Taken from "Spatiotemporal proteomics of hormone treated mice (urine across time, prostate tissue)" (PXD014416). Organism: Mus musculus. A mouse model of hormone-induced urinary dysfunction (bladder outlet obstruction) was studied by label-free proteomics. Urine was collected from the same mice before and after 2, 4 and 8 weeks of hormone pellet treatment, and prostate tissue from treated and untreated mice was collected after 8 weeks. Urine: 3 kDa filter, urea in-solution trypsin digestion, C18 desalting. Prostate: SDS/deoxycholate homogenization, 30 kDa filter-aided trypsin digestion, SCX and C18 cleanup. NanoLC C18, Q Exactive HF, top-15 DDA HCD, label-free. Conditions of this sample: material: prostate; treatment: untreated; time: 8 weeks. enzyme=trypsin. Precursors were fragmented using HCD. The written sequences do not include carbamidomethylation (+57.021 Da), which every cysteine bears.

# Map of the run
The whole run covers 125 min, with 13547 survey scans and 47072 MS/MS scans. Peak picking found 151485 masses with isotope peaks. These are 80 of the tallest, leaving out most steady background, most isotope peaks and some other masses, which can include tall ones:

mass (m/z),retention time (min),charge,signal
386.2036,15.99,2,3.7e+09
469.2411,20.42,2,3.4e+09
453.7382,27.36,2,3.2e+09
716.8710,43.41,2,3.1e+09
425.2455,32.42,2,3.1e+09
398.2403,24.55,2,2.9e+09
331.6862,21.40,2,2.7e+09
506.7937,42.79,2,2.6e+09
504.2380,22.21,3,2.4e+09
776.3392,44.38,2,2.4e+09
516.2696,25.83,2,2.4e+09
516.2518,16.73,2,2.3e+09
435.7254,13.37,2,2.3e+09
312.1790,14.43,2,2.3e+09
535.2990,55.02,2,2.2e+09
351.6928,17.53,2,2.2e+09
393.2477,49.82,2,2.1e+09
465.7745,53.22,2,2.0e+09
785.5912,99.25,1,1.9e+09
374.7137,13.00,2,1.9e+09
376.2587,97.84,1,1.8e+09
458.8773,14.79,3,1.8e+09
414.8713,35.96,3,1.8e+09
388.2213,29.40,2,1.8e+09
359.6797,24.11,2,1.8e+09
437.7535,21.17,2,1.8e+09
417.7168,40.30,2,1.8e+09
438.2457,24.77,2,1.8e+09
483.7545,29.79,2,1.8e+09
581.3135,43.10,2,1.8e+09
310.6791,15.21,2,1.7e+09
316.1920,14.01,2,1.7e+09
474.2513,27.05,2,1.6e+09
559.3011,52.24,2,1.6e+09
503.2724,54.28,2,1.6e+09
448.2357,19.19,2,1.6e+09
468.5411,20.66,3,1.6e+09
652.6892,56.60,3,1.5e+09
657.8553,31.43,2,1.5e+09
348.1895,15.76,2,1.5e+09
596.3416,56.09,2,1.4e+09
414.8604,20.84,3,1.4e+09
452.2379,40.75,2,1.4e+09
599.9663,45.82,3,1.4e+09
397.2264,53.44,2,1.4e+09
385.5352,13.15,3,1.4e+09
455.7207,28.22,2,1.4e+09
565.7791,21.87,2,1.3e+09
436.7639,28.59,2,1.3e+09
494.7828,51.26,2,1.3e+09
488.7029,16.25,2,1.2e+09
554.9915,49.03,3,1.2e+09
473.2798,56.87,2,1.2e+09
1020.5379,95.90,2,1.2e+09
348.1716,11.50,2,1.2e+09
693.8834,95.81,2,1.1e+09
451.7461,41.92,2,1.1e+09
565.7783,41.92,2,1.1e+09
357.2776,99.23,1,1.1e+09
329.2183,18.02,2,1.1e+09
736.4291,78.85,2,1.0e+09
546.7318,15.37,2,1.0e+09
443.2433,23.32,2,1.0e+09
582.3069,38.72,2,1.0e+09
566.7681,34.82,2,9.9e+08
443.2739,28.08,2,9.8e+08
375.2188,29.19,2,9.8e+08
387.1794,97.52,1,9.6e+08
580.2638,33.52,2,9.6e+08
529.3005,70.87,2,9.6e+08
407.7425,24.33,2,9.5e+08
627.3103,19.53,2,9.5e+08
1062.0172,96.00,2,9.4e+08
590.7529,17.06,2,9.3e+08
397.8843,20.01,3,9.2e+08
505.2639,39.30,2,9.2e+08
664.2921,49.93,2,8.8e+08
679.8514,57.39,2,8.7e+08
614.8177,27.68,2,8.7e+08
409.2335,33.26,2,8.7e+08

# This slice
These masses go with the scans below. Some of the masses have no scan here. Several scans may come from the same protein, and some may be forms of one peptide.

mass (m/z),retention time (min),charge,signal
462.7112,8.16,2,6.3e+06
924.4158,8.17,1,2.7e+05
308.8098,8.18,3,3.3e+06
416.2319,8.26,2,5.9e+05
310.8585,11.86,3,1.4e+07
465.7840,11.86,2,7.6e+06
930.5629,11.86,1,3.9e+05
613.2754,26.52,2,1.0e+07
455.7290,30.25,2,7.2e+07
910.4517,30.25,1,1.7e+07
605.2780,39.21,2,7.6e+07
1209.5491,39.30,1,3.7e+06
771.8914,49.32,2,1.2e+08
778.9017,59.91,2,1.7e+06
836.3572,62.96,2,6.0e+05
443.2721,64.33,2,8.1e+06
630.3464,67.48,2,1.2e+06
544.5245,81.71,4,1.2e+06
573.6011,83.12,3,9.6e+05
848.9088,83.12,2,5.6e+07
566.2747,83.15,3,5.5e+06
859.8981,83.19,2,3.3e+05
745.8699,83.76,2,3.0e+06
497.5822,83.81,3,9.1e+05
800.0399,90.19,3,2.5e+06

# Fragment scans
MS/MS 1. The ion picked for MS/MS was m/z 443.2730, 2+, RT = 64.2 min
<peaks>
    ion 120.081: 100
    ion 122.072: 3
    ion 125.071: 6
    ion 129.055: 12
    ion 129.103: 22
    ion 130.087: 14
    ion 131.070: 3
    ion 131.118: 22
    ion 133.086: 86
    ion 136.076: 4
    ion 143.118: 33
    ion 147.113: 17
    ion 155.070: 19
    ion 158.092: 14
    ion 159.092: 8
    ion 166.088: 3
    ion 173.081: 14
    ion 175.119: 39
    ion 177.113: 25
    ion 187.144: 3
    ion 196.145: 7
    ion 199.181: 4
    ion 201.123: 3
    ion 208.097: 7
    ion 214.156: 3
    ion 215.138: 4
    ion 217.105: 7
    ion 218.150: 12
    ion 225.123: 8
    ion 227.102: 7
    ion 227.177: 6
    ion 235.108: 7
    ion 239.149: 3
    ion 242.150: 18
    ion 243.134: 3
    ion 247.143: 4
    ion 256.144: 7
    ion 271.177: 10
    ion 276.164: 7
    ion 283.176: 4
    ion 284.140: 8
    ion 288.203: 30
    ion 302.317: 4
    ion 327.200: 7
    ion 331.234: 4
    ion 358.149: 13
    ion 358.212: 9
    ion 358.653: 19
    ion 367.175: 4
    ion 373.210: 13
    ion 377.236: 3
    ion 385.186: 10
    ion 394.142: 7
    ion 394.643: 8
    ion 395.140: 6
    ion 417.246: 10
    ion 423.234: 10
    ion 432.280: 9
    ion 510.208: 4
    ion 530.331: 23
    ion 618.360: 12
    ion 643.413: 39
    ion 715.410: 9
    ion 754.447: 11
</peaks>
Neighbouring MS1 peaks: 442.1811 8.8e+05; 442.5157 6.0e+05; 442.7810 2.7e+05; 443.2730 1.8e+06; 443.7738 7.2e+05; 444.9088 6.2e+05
Fragment ions: y1-18 129.103, y1-17 130.087, y1 147.113, y2-17 201.123, a2 215.138, y2 218.150, b2-18 225.123, b2 243.134, y3-18 271.177, y4 417.246, y5 530.331, y6 643.413
Rank 1: ELILQAAK
Estimated confidence: 0.95
Source protein: Meiosis-specific nuclear structural protein 1 (Mns1, Q61884)

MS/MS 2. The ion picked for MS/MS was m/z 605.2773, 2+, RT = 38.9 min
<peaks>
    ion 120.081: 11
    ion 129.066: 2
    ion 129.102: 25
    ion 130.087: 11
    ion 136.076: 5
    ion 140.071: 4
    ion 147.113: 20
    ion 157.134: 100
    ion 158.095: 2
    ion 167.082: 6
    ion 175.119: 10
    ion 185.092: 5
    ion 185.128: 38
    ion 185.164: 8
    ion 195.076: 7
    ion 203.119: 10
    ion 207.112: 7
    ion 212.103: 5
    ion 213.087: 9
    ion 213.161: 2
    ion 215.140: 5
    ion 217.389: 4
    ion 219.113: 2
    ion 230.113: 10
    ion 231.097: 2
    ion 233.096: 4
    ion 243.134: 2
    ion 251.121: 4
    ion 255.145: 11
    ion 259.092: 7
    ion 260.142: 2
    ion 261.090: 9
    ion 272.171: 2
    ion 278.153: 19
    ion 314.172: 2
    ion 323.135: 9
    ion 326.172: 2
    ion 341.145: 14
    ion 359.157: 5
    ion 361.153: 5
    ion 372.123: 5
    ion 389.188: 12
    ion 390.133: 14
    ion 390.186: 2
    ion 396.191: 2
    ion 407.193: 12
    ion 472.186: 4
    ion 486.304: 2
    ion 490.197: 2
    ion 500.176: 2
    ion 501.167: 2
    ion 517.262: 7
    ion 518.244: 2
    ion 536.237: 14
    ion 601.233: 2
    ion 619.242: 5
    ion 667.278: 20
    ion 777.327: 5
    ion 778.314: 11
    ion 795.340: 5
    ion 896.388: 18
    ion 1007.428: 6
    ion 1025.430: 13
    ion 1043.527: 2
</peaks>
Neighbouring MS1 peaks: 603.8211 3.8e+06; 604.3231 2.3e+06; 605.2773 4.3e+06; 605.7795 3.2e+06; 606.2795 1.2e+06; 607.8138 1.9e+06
Fragment ions: y1-18 129.102, y1-17 130.087, y1 147.113, a2 157.134, b2 185.128, int(TQ-18) 212.103, int(ET-18) 213.087, int(LE-28) 215.140, int(TQ) 230.113, int(ET) 231.097, int(ME-28) 233.096, int(LE) 243.134, int(EE) 259.092, y2-18 260.142, int(ME) 261.090, y2 278.153, b3 314.172, int(ETQ-18) 341.145, int(ETQ) 359.157, int(TQM) 361.153, int(MEE-18) 372.123, y3-18 389.188, int(MEE) 390.133, y3 407.193, int(ETQM) 490.197, y4 536.237, y5 667.278, y6-18 777.327, y6-17 778.314, y6 795.340, y7 896.388, y8-18 1007.428, y8 1025.430
Rank 1: ALETQMEEMK
Estimated confidence: 0.99
Source protein: Myosin-11 (Myh11, O08638)

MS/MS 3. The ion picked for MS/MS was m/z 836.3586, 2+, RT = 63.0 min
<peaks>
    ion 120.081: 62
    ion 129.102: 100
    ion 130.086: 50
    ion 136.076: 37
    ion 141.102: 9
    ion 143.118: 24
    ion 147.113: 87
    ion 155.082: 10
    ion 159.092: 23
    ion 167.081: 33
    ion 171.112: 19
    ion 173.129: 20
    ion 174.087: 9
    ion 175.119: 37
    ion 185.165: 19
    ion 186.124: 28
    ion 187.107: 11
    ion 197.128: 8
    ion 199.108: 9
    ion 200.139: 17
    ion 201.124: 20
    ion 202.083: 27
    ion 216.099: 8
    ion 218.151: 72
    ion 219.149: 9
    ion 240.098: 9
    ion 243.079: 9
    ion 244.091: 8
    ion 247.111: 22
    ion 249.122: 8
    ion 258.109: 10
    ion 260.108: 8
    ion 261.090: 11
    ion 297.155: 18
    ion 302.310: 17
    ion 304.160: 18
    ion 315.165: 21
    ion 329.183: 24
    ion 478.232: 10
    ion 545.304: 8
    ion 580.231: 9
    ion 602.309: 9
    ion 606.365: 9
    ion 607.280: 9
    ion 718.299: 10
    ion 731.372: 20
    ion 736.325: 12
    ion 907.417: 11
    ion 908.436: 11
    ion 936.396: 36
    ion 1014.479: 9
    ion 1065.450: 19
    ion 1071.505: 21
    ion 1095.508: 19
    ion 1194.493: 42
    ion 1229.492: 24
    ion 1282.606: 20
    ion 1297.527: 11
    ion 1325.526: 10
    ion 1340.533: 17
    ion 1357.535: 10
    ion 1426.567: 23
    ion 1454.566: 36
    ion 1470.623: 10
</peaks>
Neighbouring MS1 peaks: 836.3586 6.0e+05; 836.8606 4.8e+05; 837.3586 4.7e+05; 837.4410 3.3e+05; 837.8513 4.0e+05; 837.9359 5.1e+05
Fragment ions: y1-18 129.102, y1-17 130.086, y1 147.113, a2 174.087, y2-18 200.139, y2-17 201.124, b2 202.083, y2 218.151, int(EM-18) 243.079, int(EM) 261.090, b3-18 297.155, b3 315.165, y3-18 329.183, y4 478.232, b5 580.231, y5 607.280, y6-18 718.299, y6 736.325, b8 936.396, b9 1065.450, b10 1194.493, y10 1229.492, a11 1297.527, b11 1325.526, y11-17 1340.533, y11 1357.535, a12 1426.567, b12 1454.566, y12 1470.623
Rank 1: NSLQDQLDEEMEAK, carrying a sodium ion in place of a proton (+21.982 Da) at an undetermined site
Estimated confidence: 0.90
Source protein: Myosin-11 (Myh11, O08638)

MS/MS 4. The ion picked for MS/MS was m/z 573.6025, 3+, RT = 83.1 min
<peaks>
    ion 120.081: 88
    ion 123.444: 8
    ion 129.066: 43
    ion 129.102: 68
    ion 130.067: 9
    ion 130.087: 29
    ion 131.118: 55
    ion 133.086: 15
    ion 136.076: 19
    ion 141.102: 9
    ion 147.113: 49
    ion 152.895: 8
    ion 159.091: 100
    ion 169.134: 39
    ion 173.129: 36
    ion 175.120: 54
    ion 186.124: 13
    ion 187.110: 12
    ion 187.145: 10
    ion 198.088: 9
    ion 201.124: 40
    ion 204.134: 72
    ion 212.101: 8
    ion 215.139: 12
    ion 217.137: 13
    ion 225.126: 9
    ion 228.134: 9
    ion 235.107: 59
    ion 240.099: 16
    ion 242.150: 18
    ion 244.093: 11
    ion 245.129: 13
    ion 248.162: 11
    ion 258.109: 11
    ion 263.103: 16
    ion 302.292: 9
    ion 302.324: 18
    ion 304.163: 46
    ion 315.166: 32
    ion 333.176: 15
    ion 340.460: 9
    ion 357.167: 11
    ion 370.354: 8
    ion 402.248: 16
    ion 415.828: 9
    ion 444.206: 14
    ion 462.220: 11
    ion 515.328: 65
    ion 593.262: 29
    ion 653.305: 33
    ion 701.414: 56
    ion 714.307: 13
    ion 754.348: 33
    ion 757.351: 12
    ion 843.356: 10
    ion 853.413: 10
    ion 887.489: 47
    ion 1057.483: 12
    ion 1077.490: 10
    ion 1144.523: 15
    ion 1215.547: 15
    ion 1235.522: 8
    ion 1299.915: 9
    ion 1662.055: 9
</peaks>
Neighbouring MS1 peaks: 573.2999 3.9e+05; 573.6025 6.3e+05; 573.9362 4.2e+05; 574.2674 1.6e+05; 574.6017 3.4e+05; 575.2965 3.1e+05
Fragment ions: F immonium 120.081, y1-18 129.102, y1-17 130.087, y1 147.113, y2-18 186.124, y2-17 187.110, y2 204.134, b2-17 225.126, b2 242.150, y3-18 315.166, y3 333.176, y4-18 444.206, y4 462.220, y5 593.262, y7 843.356, y9 1057.483, y10 1144.523, y11 1215.547
Rank 1: LQDFASTIEVMEEGK + a sodium ion in place of a proton (+21.982 Da) (site open)
Estimated confidence: 0.90
Source protein: Myosin-11 (Myh11, O08638)

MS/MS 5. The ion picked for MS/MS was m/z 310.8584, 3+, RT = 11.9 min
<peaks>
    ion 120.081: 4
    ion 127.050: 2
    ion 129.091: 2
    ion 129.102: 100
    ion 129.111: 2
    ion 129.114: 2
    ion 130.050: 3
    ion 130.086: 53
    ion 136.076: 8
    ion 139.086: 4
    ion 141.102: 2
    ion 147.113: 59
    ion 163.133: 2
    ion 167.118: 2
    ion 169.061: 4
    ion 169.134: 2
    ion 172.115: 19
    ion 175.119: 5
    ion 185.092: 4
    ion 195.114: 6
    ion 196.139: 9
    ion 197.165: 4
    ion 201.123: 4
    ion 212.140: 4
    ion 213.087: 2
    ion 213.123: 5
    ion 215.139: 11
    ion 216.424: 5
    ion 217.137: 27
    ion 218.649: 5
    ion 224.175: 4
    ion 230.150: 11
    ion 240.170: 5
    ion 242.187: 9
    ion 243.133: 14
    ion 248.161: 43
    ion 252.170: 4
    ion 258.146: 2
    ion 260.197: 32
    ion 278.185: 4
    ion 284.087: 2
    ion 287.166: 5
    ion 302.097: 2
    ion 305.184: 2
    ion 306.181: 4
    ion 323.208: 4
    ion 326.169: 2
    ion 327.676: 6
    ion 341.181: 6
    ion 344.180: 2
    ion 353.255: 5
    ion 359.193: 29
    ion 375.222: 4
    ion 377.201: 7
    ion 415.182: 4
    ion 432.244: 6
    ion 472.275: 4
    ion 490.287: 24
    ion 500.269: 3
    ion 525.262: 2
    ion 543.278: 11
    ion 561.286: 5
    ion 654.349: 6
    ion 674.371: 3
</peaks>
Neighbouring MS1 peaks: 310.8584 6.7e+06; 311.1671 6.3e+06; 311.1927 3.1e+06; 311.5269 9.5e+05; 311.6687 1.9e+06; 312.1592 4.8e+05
Fragment ions: b2^2 129.102, y1-17 130.086, y1 147.113, int(LE-28) 215.139, b2-17 240.170, y2-18 242.187, int(LE) 243.133, y2 260.197, int(EGD-18) 284.087, int(EGD) 302.097, precursor-17^3 305.184, b6-17^2 327.676, b3-17 353.255, y3 375.222, int(LEGD) 415.182, y4 432.244, y5-18 543.278, y5 561.286, b6-17 654.349, y6 674.371
Rank 1: KKLEGDLK
Estimated confidence: 0.99
Source protein: Myosin-11 (Myh11, O08638)

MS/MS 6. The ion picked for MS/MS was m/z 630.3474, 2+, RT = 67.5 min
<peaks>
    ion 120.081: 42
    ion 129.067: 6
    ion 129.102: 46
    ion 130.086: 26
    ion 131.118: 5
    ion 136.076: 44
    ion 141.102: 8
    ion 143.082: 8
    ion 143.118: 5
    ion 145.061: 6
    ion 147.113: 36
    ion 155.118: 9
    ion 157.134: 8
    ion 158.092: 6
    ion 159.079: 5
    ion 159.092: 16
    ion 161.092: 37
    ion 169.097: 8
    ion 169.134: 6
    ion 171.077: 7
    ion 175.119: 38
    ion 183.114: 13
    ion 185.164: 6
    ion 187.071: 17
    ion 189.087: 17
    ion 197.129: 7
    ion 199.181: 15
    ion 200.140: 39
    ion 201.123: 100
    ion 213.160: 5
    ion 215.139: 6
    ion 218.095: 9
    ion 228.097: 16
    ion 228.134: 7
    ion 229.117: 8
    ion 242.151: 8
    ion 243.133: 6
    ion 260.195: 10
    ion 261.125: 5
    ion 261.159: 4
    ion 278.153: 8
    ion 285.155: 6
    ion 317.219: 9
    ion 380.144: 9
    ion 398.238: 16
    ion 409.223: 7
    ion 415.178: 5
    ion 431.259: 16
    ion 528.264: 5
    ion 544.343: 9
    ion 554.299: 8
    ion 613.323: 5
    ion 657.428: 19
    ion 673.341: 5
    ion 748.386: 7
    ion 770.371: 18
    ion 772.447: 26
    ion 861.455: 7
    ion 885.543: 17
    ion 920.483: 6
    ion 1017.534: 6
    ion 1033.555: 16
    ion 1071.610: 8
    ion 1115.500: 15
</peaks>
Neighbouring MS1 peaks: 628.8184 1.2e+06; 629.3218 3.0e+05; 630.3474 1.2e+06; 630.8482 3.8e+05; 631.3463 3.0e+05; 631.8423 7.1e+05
Fragment ions: y1-18 129.102, y1-17 130.086, y1 147.113, a2 161.092, b2-18 171.077, b2 189.087, b3-18 228.097, y2 260.195, int(ING) 285.155, y3 317.219, int(IING) 398.238, y4 431.259, y5 544.343, y6 657.428, y7 772.447, y8 885.543, y10 1071.610
Rank 1: TSGELDIINGLK
Estimated confidence: 0.99
Source protein: Ubiquitin carboxyl-terminal hydrolase 16 (Usp16, Q99LG0)

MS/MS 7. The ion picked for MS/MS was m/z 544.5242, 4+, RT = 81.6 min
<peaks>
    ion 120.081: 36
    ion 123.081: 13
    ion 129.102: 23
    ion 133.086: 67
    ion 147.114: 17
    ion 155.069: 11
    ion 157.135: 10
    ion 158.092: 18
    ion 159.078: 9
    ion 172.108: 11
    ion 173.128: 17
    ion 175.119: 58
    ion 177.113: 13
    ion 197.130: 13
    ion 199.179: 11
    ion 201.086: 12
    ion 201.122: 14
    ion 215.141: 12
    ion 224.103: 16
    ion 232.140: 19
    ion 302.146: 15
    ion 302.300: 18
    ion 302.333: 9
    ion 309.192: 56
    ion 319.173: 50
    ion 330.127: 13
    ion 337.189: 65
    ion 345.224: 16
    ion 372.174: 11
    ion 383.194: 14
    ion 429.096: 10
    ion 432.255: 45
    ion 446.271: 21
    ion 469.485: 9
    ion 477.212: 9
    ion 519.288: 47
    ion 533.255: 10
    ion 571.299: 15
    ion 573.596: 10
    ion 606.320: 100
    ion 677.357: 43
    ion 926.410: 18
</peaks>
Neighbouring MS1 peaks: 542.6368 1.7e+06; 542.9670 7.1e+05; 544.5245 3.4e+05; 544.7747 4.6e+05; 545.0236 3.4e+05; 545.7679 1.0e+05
Fragment ions: y1-17 158.092, int(AS) 159.078, a2 172.108, int(SL-28) 173.128, y1 175.119, int(AE) 201.086, int(SL) 201.122, y2 232.140, y3-17 302.146, y3 319.173, int(AEE) 330.127, int(EEL) 372.174, y4 432.255, y5 519.288, y6 606.320, y7 677.357, b8-17 926.410
Rank 1: QADLEKEELAEELASSLSGR
Estimated confidence: 0.90
Source protein: Myosin-11 (Myh11, O08638)

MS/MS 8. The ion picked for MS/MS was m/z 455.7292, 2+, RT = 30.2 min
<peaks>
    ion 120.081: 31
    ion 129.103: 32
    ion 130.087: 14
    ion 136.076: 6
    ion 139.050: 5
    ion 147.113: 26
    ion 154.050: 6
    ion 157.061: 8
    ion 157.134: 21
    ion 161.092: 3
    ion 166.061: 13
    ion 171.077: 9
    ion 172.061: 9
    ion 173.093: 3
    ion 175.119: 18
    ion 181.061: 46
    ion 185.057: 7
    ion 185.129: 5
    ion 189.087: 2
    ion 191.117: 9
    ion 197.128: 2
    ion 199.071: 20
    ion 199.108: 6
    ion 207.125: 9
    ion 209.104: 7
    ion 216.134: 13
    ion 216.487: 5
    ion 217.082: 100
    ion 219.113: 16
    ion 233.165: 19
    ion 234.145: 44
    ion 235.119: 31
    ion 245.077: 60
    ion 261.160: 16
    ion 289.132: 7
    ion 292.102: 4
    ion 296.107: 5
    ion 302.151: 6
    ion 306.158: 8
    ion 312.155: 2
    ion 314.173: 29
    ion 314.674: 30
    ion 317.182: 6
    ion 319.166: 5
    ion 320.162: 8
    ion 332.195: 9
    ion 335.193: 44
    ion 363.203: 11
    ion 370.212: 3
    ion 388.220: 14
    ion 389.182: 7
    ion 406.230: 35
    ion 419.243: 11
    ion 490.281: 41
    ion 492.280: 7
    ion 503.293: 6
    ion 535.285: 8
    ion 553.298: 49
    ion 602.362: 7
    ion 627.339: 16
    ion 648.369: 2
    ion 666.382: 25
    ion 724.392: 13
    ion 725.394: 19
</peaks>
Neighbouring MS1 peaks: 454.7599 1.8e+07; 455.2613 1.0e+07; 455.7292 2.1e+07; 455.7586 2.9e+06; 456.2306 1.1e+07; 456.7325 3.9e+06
Fragment ions: F immonium 120.081, y1-18 129.103, y1-17 130.087, y1 147.113, int(TS-28) 161.092, int(TS-18) 171.077, int(AT) 173.093, int(TS) 189.087, int(FA-28) 191.117, y2-18 216.134, a2 217.082, int(FA) 219.113, int(IF-28) 233.165, y2 234.145, b2 245.077, int(IF) 261.160, int(FAT-18) 302.151, y3-18 317.182, int(FAT) 320.162, int(IFA) 332.195, y3 335.193, y4-18 388.220, y4 406.230, y5-18 535.285, y5 553.298, y6-18 648.369, y6 666.382
Rank 1: DEIFATSK
Estimated confidence: 0.99
Source protein: Myosin-11 (Myh11, O08638)

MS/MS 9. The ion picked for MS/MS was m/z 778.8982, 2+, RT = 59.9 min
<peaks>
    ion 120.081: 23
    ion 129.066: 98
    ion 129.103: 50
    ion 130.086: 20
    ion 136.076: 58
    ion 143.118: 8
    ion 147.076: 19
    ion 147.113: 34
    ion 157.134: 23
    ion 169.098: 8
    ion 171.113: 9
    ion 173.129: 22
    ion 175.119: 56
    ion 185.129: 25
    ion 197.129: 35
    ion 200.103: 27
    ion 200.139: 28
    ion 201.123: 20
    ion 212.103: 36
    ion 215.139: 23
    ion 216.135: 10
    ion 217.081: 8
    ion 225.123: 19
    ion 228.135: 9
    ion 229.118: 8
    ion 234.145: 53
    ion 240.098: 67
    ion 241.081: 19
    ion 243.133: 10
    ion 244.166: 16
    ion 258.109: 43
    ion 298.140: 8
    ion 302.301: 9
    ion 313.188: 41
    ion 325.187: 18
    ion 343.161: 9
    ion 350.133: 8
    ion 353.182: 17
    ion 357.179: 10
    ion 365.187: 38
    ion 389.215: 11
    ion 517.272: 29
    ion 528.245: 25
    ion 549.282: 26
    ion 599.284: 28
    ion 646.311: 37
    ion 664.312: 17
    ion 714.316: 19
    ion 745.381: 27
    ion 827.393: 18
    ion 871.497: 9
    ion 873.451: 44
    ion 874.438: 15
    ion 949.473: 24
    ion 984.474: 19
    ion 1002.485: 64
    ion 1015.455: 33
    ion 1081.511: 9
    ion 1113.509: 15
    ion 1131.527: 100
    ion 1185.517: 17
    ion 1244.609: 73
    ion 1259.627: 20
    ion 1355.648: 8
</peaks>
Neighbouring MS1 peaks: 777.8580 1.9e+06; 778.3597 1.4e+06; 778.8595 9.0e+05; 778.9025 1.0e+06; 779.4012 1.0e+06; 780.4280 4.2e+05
Fragment ions: a2 157.134, y1 175.119, b2 185.129, b3 313.188, int(QE(me)A) 343.161, int(EQV) 357.179, y3 389.215, y4 517.272, y5 646.311, y6 745.381, y7 873.451, y8-18 984.474, y8 1002.485, y9-18 1113.509, y9 1131.527, y10 1244.609, y11-17 1355.648
Rank 1: IAQLEEQVEQE(me)AR
Estimated confidence: 0.85
Source protein: Myosin-11 (Myh11, O08638)

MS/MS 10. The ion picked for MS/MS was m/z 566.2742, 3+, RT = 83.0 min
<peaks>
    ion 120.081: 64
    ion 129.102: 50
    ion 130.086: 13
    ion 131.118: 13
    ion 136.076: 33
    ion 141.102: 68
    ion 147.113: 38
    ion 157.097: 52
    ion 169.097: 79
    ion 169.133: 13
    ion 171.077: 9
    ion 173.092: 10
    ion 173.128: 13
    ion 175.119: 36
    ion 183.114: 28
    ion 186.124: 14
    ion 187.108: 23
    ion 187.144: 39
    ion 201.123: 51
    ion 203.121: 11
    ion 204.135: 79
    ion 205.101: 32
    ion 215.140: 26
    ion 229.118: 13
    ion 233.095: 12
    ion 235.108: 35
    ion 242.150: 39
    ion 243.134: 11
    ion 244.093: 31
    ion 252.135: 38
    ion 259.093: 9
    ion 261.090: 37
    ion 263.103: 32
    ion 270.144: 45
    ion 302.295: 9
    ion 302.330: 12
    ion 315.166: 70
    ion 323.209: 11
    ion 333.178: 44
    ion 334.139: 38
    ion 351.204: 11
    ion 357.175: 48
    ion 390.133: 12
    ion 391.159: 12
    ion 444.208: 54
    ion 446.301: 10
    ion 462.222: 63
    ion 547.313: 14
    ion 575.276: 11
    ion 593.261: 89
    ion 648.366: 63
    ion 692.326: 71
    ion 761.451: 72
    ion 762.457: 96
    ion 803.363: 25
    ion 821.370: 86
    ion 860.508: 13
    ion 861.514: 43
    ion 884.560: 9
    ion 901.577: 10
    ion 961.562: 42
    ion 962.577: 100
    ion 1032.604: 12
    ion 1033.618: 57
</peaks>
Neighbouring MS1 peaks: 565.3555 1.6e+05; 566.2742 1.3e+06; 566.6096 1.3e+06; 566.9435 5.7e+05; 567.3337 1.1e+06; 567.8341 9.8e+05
Relative to scan 4, the neutral mass is about 21.98 Da lighter. Recurring here: that scan's b2, y1, y2, y3, y4 and y5. Moved by the same mass: scan 4's y7 to 821.370.
Fragment ions: F immonium 120.081, y1-18 129.102, y1-17 130.086, y1 147.113, y2-18 186.124, y2-17 187.108, y2 204.135, b2 242.150, y3-18 315.166, y3 333.178, int(DFA) 334.139, b3 357.175, int(MEE) 390.133, int(QDF) 391.159, y4-18 444.208, y4 462.222, b5 575.276, y5 593.261, y6 692.326, y7-18 803.363, y7 821.370
Rank 1: LQDFASTIEVMEEGK
Estimated confidence: 0.99
Source protein: Myosin-11 (Myh11, O08638)

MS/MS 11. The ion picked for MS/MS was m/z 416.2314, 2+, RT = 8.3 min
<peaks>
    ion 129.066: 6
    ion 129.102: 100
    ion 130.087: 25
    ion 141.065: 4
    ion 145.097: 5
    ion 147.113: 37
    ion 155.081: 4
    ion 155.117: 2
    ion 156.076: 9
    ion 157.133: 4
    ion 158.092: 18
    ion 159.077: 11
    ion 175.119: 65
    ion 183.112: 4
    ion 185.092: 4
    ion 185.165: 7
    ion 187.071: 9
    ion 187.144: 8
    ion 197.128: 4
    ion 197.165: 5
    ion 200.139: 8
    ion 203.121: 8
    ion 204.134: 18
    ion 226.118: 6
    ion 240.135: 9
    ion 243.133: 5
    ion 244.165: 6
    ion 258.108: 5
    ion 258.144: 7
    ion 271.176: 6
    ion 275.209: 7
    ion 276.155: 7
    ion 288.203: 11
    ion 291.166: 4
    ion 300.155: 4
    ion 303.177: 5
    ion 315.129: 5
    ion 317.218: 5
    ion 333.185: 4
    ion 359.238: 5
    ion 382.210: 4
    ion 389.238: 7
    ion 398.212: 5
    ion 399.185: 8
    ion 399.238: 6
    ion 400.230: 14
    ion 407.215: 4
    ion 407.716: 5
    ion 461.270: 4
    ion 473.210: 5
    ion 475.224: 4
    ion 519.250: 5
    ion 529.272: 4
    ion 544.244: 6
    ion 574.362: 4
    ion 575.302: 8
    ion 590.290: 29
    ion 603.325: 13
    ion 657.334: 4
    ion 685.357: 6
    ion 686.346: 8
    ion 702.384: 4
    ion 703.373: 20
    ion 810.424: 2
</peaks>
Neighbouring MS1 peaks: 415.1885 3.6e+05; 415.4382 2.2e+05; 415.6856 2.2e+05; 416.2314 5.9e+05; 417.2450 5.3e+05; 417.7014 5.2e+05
Fragment ions: y1-18 129.102, y1-17 130.087, y1 147.113, b2-17 240.135, y2-18 258.144, y2 276.155, int(ADL) 300.155, int(QAD) 315.129, y3 389.238, precursor-17^2 407.716, y5 575.302, b6 685.357
Rank 1: KQADLEK
Estimated confidence: 0.99
Source protein: Myosin-11 (Myh11, O08638)

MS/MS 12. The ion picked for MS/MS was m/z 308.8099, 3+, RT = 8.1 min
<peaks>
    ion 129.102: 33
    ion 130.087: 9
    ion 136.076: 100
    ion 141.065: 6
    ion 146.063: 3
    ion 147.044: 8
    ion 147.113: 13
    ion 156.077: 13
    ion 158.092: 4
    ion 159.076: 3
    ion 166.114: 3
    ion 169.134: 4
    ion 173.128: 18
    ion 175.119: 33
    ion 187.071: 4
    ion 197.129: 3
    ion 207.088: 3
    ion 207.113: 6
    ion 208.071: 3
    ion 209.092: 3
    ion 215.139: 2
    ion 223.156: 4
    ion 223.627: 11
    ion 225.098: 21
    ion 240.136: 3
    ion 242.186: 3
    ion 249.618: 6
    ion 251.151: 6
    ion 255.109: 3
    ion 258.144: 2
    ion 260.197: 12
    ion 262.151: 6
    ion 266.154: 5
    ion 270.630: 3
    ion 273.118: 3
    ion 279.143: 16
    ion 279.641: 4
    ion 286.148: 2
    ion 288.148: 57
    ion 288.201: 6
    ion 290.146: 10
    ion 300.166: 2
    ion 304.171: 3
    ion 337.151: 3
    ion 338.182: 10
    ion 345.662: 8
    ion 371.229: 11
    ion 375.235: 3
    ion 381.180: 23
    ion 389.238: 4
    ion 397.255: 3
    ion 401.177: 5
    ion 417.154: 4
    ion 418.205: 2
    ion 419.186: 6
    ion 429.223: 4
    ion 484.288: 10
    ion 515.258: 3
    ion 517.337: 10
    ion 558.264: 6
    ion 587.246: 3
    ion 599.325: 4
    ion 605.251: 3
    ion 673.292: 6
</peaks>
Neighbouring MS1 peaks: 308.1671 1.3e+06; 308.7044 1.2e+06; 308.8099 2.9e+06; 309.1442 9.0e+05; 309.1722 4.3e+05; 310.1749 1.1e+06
Fragment ions: Y immonium 136.076, y1-17 158.092, int(AD-28) 159.076, y1 175.119, int(AD) 187.071, a2 207.113, y3^2 223.627, y2-17 273.118, y4-18^2 279.143, y4^2 288.148, y2 290.146, y5-17^2 337.151, y5^2 345.662, y6^2 381.180, int(DER) 401.177, y3-17 429.223, y4-17 558.264, y5-17 673.292
Rank 1: YADERDR
Estimated confidence: 0.99
Source protein: Myosin-11 (Myh11, O08638)

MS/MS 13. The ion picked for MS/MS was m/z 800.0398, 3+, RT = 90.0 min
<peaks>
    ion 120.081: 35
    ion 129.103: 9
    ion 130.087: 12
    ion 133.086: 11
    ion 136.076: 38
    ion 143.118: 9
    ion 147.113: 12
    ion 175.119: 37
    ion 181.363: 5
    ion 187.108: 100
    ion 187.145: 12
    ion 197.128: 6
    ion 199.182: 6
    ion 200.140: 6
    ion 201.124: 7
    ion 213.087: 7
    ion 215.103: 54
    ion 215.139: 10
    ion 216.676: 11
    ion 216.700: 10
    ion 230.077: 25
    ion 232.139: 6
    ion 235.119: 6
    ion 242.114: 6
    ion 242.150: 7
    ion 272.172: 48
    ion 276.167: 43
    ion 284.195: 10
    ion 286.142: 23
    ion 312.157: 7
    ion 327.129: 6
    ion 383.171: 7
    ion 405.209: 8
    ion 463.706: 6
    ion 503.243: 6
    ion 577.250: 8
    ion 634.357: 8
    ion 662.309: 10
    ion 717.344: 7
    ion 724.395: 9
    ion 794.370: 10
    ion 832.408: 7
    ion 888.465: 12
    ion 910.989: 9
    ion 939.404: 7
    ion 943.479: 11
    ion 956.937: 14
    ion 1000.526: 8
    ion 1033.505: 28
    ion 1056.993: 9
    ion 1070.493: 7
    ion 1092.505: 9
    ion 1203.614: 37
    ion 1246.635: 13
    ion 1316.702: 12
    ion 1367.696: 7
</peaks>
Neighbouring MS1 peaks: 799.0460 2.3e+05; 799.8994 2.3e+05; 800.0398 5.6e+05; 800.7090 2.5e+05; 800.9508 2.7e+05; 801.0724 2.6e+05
Fragment ions: y1 175.119, a2 187.108, b2 215.103, y2 276.167, b3 286.142, y3 405.209, y5 662.309, precursor-17^3 794.370, y7 888.465, y16^2 956.937, y18^2 1056.993, y19^2 1092.505, y10 1246.635
Rank 1: DVASLGSQLQDTQELLQEETR plus a calcium ion in place of two protons (+37.947 Da), site not determined
Estimated confidence: 0.40
Source protein: Myosin-11 (Myh11, O08638), if the peptide is right

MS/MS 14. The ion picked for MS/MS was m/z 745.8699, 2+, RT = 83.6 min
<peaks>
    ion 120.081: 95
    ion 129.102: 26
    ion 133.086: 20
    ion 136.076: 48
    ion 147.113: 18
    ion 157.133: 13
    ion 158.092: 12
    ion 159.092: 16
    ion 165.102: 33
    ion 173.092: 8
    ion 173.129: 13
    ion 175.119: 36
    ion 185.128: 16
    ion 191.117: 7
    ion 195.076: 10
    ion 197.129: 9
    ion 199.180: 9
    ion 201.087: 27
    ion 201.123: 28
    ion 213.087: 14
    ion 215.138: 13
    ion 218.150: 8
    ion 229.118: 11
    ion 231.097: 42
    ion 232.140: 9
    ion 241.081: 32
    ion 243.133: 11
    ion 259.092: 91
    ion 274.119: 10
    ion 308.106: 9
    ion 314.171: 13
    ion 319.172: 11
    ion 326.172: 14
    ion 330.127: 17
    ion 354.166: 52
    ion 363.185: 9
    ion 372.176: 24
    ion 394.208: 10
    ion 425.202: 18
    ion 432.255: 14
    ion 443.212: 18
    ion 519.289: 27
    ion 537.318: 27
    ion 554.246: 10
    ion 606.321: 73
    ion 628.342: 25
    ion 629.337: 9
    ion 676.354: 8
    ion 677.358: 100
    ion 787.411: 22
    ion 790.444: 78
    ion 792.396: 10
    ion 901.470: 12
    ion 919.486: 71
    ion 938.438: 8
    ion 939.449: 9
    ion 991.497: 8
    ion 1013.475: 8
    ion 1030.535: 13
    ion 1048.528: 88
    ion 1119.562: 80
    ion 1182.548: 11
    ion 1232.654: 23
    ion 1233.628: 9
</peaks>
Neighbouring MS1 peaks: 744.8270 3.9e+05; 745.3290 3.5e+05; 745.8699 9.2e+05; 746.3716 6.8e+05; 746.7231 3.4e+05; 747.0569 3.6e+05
Compared with scan 7, the neutral mass is about 684.34 Da lighter. The peaks in common include scan 7's y1, y2, y3, y4, y5, y6 and y7.
Fragment ions: int(LA-28) 157.133, y1-17 158.092, int(AE-28) 173.092, int(SL-28) 173.129, y1 175.119, int(LA) 185.128, int(AE) 201.087, int(SL) 201.123, int(EL-28) 215.138, a2 231.097, y2 232.140, b2-18 241.081, int(EL) 243.133, b2 259.092, int(ELA) 314.171, y3 319.172, int(AEE) 330.127, b3-18 354.166, b3 372.176, b4-18 425.202, y4 432.255, b4 443.212, y5 519.289, b5-18 554.246, y6 606.321, y7 677.358, y8 790.444, y9-18 901.470, y9 919.486, y10 1048.528, y11 1119.562, y12 1232.654
Rank 1: EELAEELASSLSGR
Estimated confidence: 0.99
Source protein: Myosin-11 (Myh11, O08638)

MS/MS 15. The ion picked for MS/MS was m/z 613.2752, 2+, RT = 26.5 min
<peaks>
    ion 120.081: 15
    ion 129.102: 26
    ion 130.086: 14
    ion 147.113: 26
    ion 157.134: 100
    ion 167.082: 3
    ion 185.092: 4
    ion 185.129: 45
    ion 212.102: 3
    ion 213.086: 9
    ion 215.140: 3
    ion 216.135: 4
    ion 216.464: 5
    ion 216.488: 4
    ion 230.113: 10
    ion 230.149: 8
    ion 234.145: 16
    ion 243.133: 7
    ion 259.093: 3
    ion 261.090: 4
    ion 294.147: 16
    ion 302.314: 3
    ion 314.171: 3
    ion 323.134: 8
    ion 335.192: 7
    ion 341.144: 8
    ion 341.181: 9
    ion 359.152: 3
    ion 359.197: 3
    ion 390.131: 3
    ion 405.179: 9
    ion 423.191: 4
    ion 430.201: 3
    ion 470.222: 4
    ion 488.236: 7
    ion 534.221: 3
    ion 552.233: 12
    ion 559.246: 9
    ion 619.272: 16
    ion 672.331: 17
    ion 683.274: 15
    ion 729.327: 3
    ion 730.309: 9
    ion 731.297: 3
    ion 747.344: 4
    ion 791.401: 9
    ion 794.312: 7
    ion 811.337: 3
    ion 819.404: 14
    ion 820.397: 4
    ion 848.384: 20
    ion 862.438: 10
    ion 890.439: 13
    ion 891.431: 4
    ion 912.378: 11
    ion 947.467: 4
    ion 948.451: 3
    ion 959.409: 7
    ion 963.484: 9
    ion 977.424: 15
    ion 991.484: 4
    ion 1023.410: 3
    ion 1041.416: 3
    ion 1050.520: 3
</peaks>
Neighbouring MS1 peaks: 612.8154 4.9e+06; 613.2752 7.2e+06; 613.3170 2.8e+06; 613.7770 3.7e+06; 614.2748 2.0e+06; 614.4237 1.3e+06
Against scan 2, the neutral mass is about 16.00 Da heavier. Shared peaks include that scan's b2, b3 and y1. Moved by the same mass: scan 2's y2 to 294.147, y3 to 423.191, y4 to 552.233, y5 to 683.274, y6 to 811.337.
Fragment ions: y1-18 129.102, y1-17 130.086, y1 147.113, a2 157.134, b2 185.129, int(TQ-18) 212.102, int(LE-28) 215.140, int(TQ) 230.113, y2-64 230.149, int(LE) 243.133, int(EE) 259.093, int(ME) 261.090, y2 294.147, b3 314.171, int(MEE) 390.131, y3-18 405.179, y3 423.191, y4-64 488.236, y4-18 534.221, y4 552.233, y5-64 619.272, y5 683.274, y6-17 794.312, y6 811.337, y7-64 848.384, y7 912.378, y8-64 977.424, y8-18 1023.410, y8 1041.416
Rank 1: ALETQMEEM(ox)K
Estimated confidence: 0.99
Source protein: Myosin-11 (Myh11, O08638)
Probable co-eluting peptide: ASRDEIFATSK, 2+, precursor 612.81. Ions: y2 234.145, y3 335.192, b4 430.201, b5 559.246, b6 672.331, b7 819.404, b8 890.439, b9 991.484

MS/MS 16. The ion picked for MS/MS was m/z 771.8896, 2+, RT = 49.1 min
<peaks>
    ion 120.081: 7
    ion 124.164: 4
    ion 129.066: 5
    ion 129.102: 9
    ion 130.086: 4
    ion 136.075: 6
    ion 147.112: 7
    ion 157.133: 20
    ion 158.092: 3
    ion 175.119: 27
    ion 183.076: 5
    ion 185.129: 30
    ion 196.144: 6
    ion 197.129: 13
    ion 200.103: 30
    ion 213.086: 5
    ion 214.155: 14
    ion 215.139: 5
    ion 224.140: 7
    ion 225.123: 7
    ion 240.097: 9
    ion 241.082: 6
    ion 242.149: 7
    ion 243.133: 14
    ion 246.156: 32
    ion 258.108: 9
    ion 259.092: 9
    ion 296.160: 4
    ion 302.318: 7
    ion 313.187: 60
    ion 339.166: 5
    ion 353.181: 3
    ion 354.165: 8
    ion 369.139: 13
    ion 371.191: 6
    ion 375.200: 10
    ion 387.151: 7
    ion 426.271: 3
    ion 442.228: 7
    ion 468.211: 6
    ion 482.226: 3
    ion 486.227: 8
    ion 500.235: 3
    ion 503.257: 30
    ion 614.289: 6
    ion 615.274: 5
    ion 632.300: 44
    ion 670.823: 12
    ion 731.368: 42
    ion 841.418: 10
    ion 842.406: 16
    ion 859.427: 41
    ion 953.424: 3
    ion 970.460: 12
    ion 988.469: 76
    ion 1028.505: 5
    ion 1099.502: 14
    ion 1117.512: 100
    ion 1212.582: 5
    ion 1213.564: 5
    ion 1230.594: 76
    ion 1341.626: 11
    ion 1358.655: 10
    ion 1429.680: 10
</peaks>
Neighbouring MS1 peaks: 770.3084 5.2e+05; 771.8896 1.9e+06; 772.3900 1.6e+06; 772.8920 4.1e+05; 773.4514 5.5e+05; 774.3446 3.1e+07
Relative to scan 9, the neutral mass is about 14.02 Da lighter. The peaks in common include scan 9's b2, b3 and y1. Moved by the same mass: that scan's y3 to 375.200, y4 to 503.257, y5 to 632.300, y6 to 731.368, y7 to 859.427.
Fragment ions: a2 157.133, y1-17 158.092, y1 175.119, b2 185.129, int(AQ) 200.103, int(QL-28) 214.155, int(LE-28) 215.139, int(LE-18) 225.123, int(EQ-18) 240.097, int(EE-18) 241.082, int(QL) 242.149, int(LE) 243.133, y2 246.156, int(EQ) 258.108, int(EE) 259.092, b3-17 296.160, b3 313.187, int(QLE-18) 353.181, int(EEQ-18) 369.139, int(QLE) 371.191, y3 375.200, int(EEQ) 387.151, b4 426.271, int(AQLE) 442.228, y4-17 486.227, int(QLEE) 500.235, y4 503.257, y5-18 614.289, y5-17 615.274, y5 632.300, y11-18^2 670.823, y6 731.368, y7-18 841.418, y7-17 842.406, y7 859.427, y8-18 970.460, y8 988.469, y9-18 1099.502, y9 1117.512, y10-18 1212.582, y10-17 1213.564, y10 1230.594, y11-17 1341.626, y11 1358.655, y12 1429.680
Rank 1: IAQLEEQVEQEAR
Estimated confidence: 0.99
Source protein: Myosin-11 (Myh11, O08638)

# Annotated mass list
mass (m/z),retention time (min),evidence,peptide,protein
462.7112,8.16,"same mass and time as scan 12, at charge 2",YADERDR,Myh11
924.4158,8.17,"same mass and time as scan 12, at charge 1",YADERDR,Myh11
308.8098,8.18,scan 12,YADERDR,Myh11
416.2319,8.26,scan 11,KQADLEK,Myh11
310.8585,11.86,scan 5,KKLEGDLK,Myh11
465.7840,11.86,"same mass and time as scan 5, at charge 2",KKLEGDLK,Myh11
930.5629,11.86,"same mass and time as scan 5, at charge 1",KKLEGDLK,Myh11
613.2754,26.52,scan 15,ALETQMEEM(ox)K,Myh11
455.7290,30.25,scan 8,DEIFATSK,Myh11
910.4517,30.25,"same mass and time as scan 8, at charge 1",DEIFATSK,Myh11
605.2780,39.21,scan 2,ALETQMEEMK,Myh11
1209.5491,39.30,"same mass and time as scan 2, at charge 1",ALETQMEEMK,Myh11
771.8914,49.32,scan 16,IAQLEEQVEQEAR,Myh11
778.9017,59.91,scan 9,IAQLEEQVEQE(me)AR,Myh11
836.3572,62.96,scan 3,"NSLQDQLDEEMEAK and a sodium ion in place of a proton (+21.982 Da), position not fixed by the fragments",Myh11
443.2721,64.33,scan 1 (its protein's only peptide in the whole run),ELILQAAK,Mns1 (rests on one peptide)
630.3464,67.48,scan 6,TSGELDIINGLK,Usp16
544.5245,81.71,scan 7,QADLEKEELAEELASSLSGR,Myh11
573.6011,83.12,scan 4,"LQDFASTIEVMEEGK and a sodium ion in place of a proton (+21.982 Da), position not fixed by the fragments",Myh11
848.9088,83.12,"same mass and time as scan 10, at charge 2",LQDFASTIEVMEEGK,Myh11
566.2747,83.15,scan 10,LQDFASTIEVMEEGK,Myh11
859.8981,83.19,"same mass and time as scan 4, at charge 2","LQDFASTIEVMEEGK plus a sodium ion in place of a proton (+21.982 Da), site not determined",Myh11
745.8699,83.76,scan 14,EELAEELASSLSGR,Myh11
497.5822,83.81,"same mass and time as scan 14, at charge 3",EELAEELASSLSGR,Myh11
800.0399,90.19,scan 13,DVASLGSQLQDTQELLQEETR with a calcium ion in place of two protons (+37.947 Da) (unlocalised) (only a guess),"Myh11, if the peptide is right"

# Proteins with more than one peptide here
- Scans 2, 3, 4, 5, 7, 8, 9, 10, 11, 12, 14, 15 and 16: 10 peptides of Myosin-11 (Myh11, O08638). These scans cover residues 1346-1359, 1380-1394, 1467-1473, 1536-1545, 1620-1627, 1669-1676, 1704-1724 and 1823-1835 of its 1972 residues. Scan 13 may belong here too.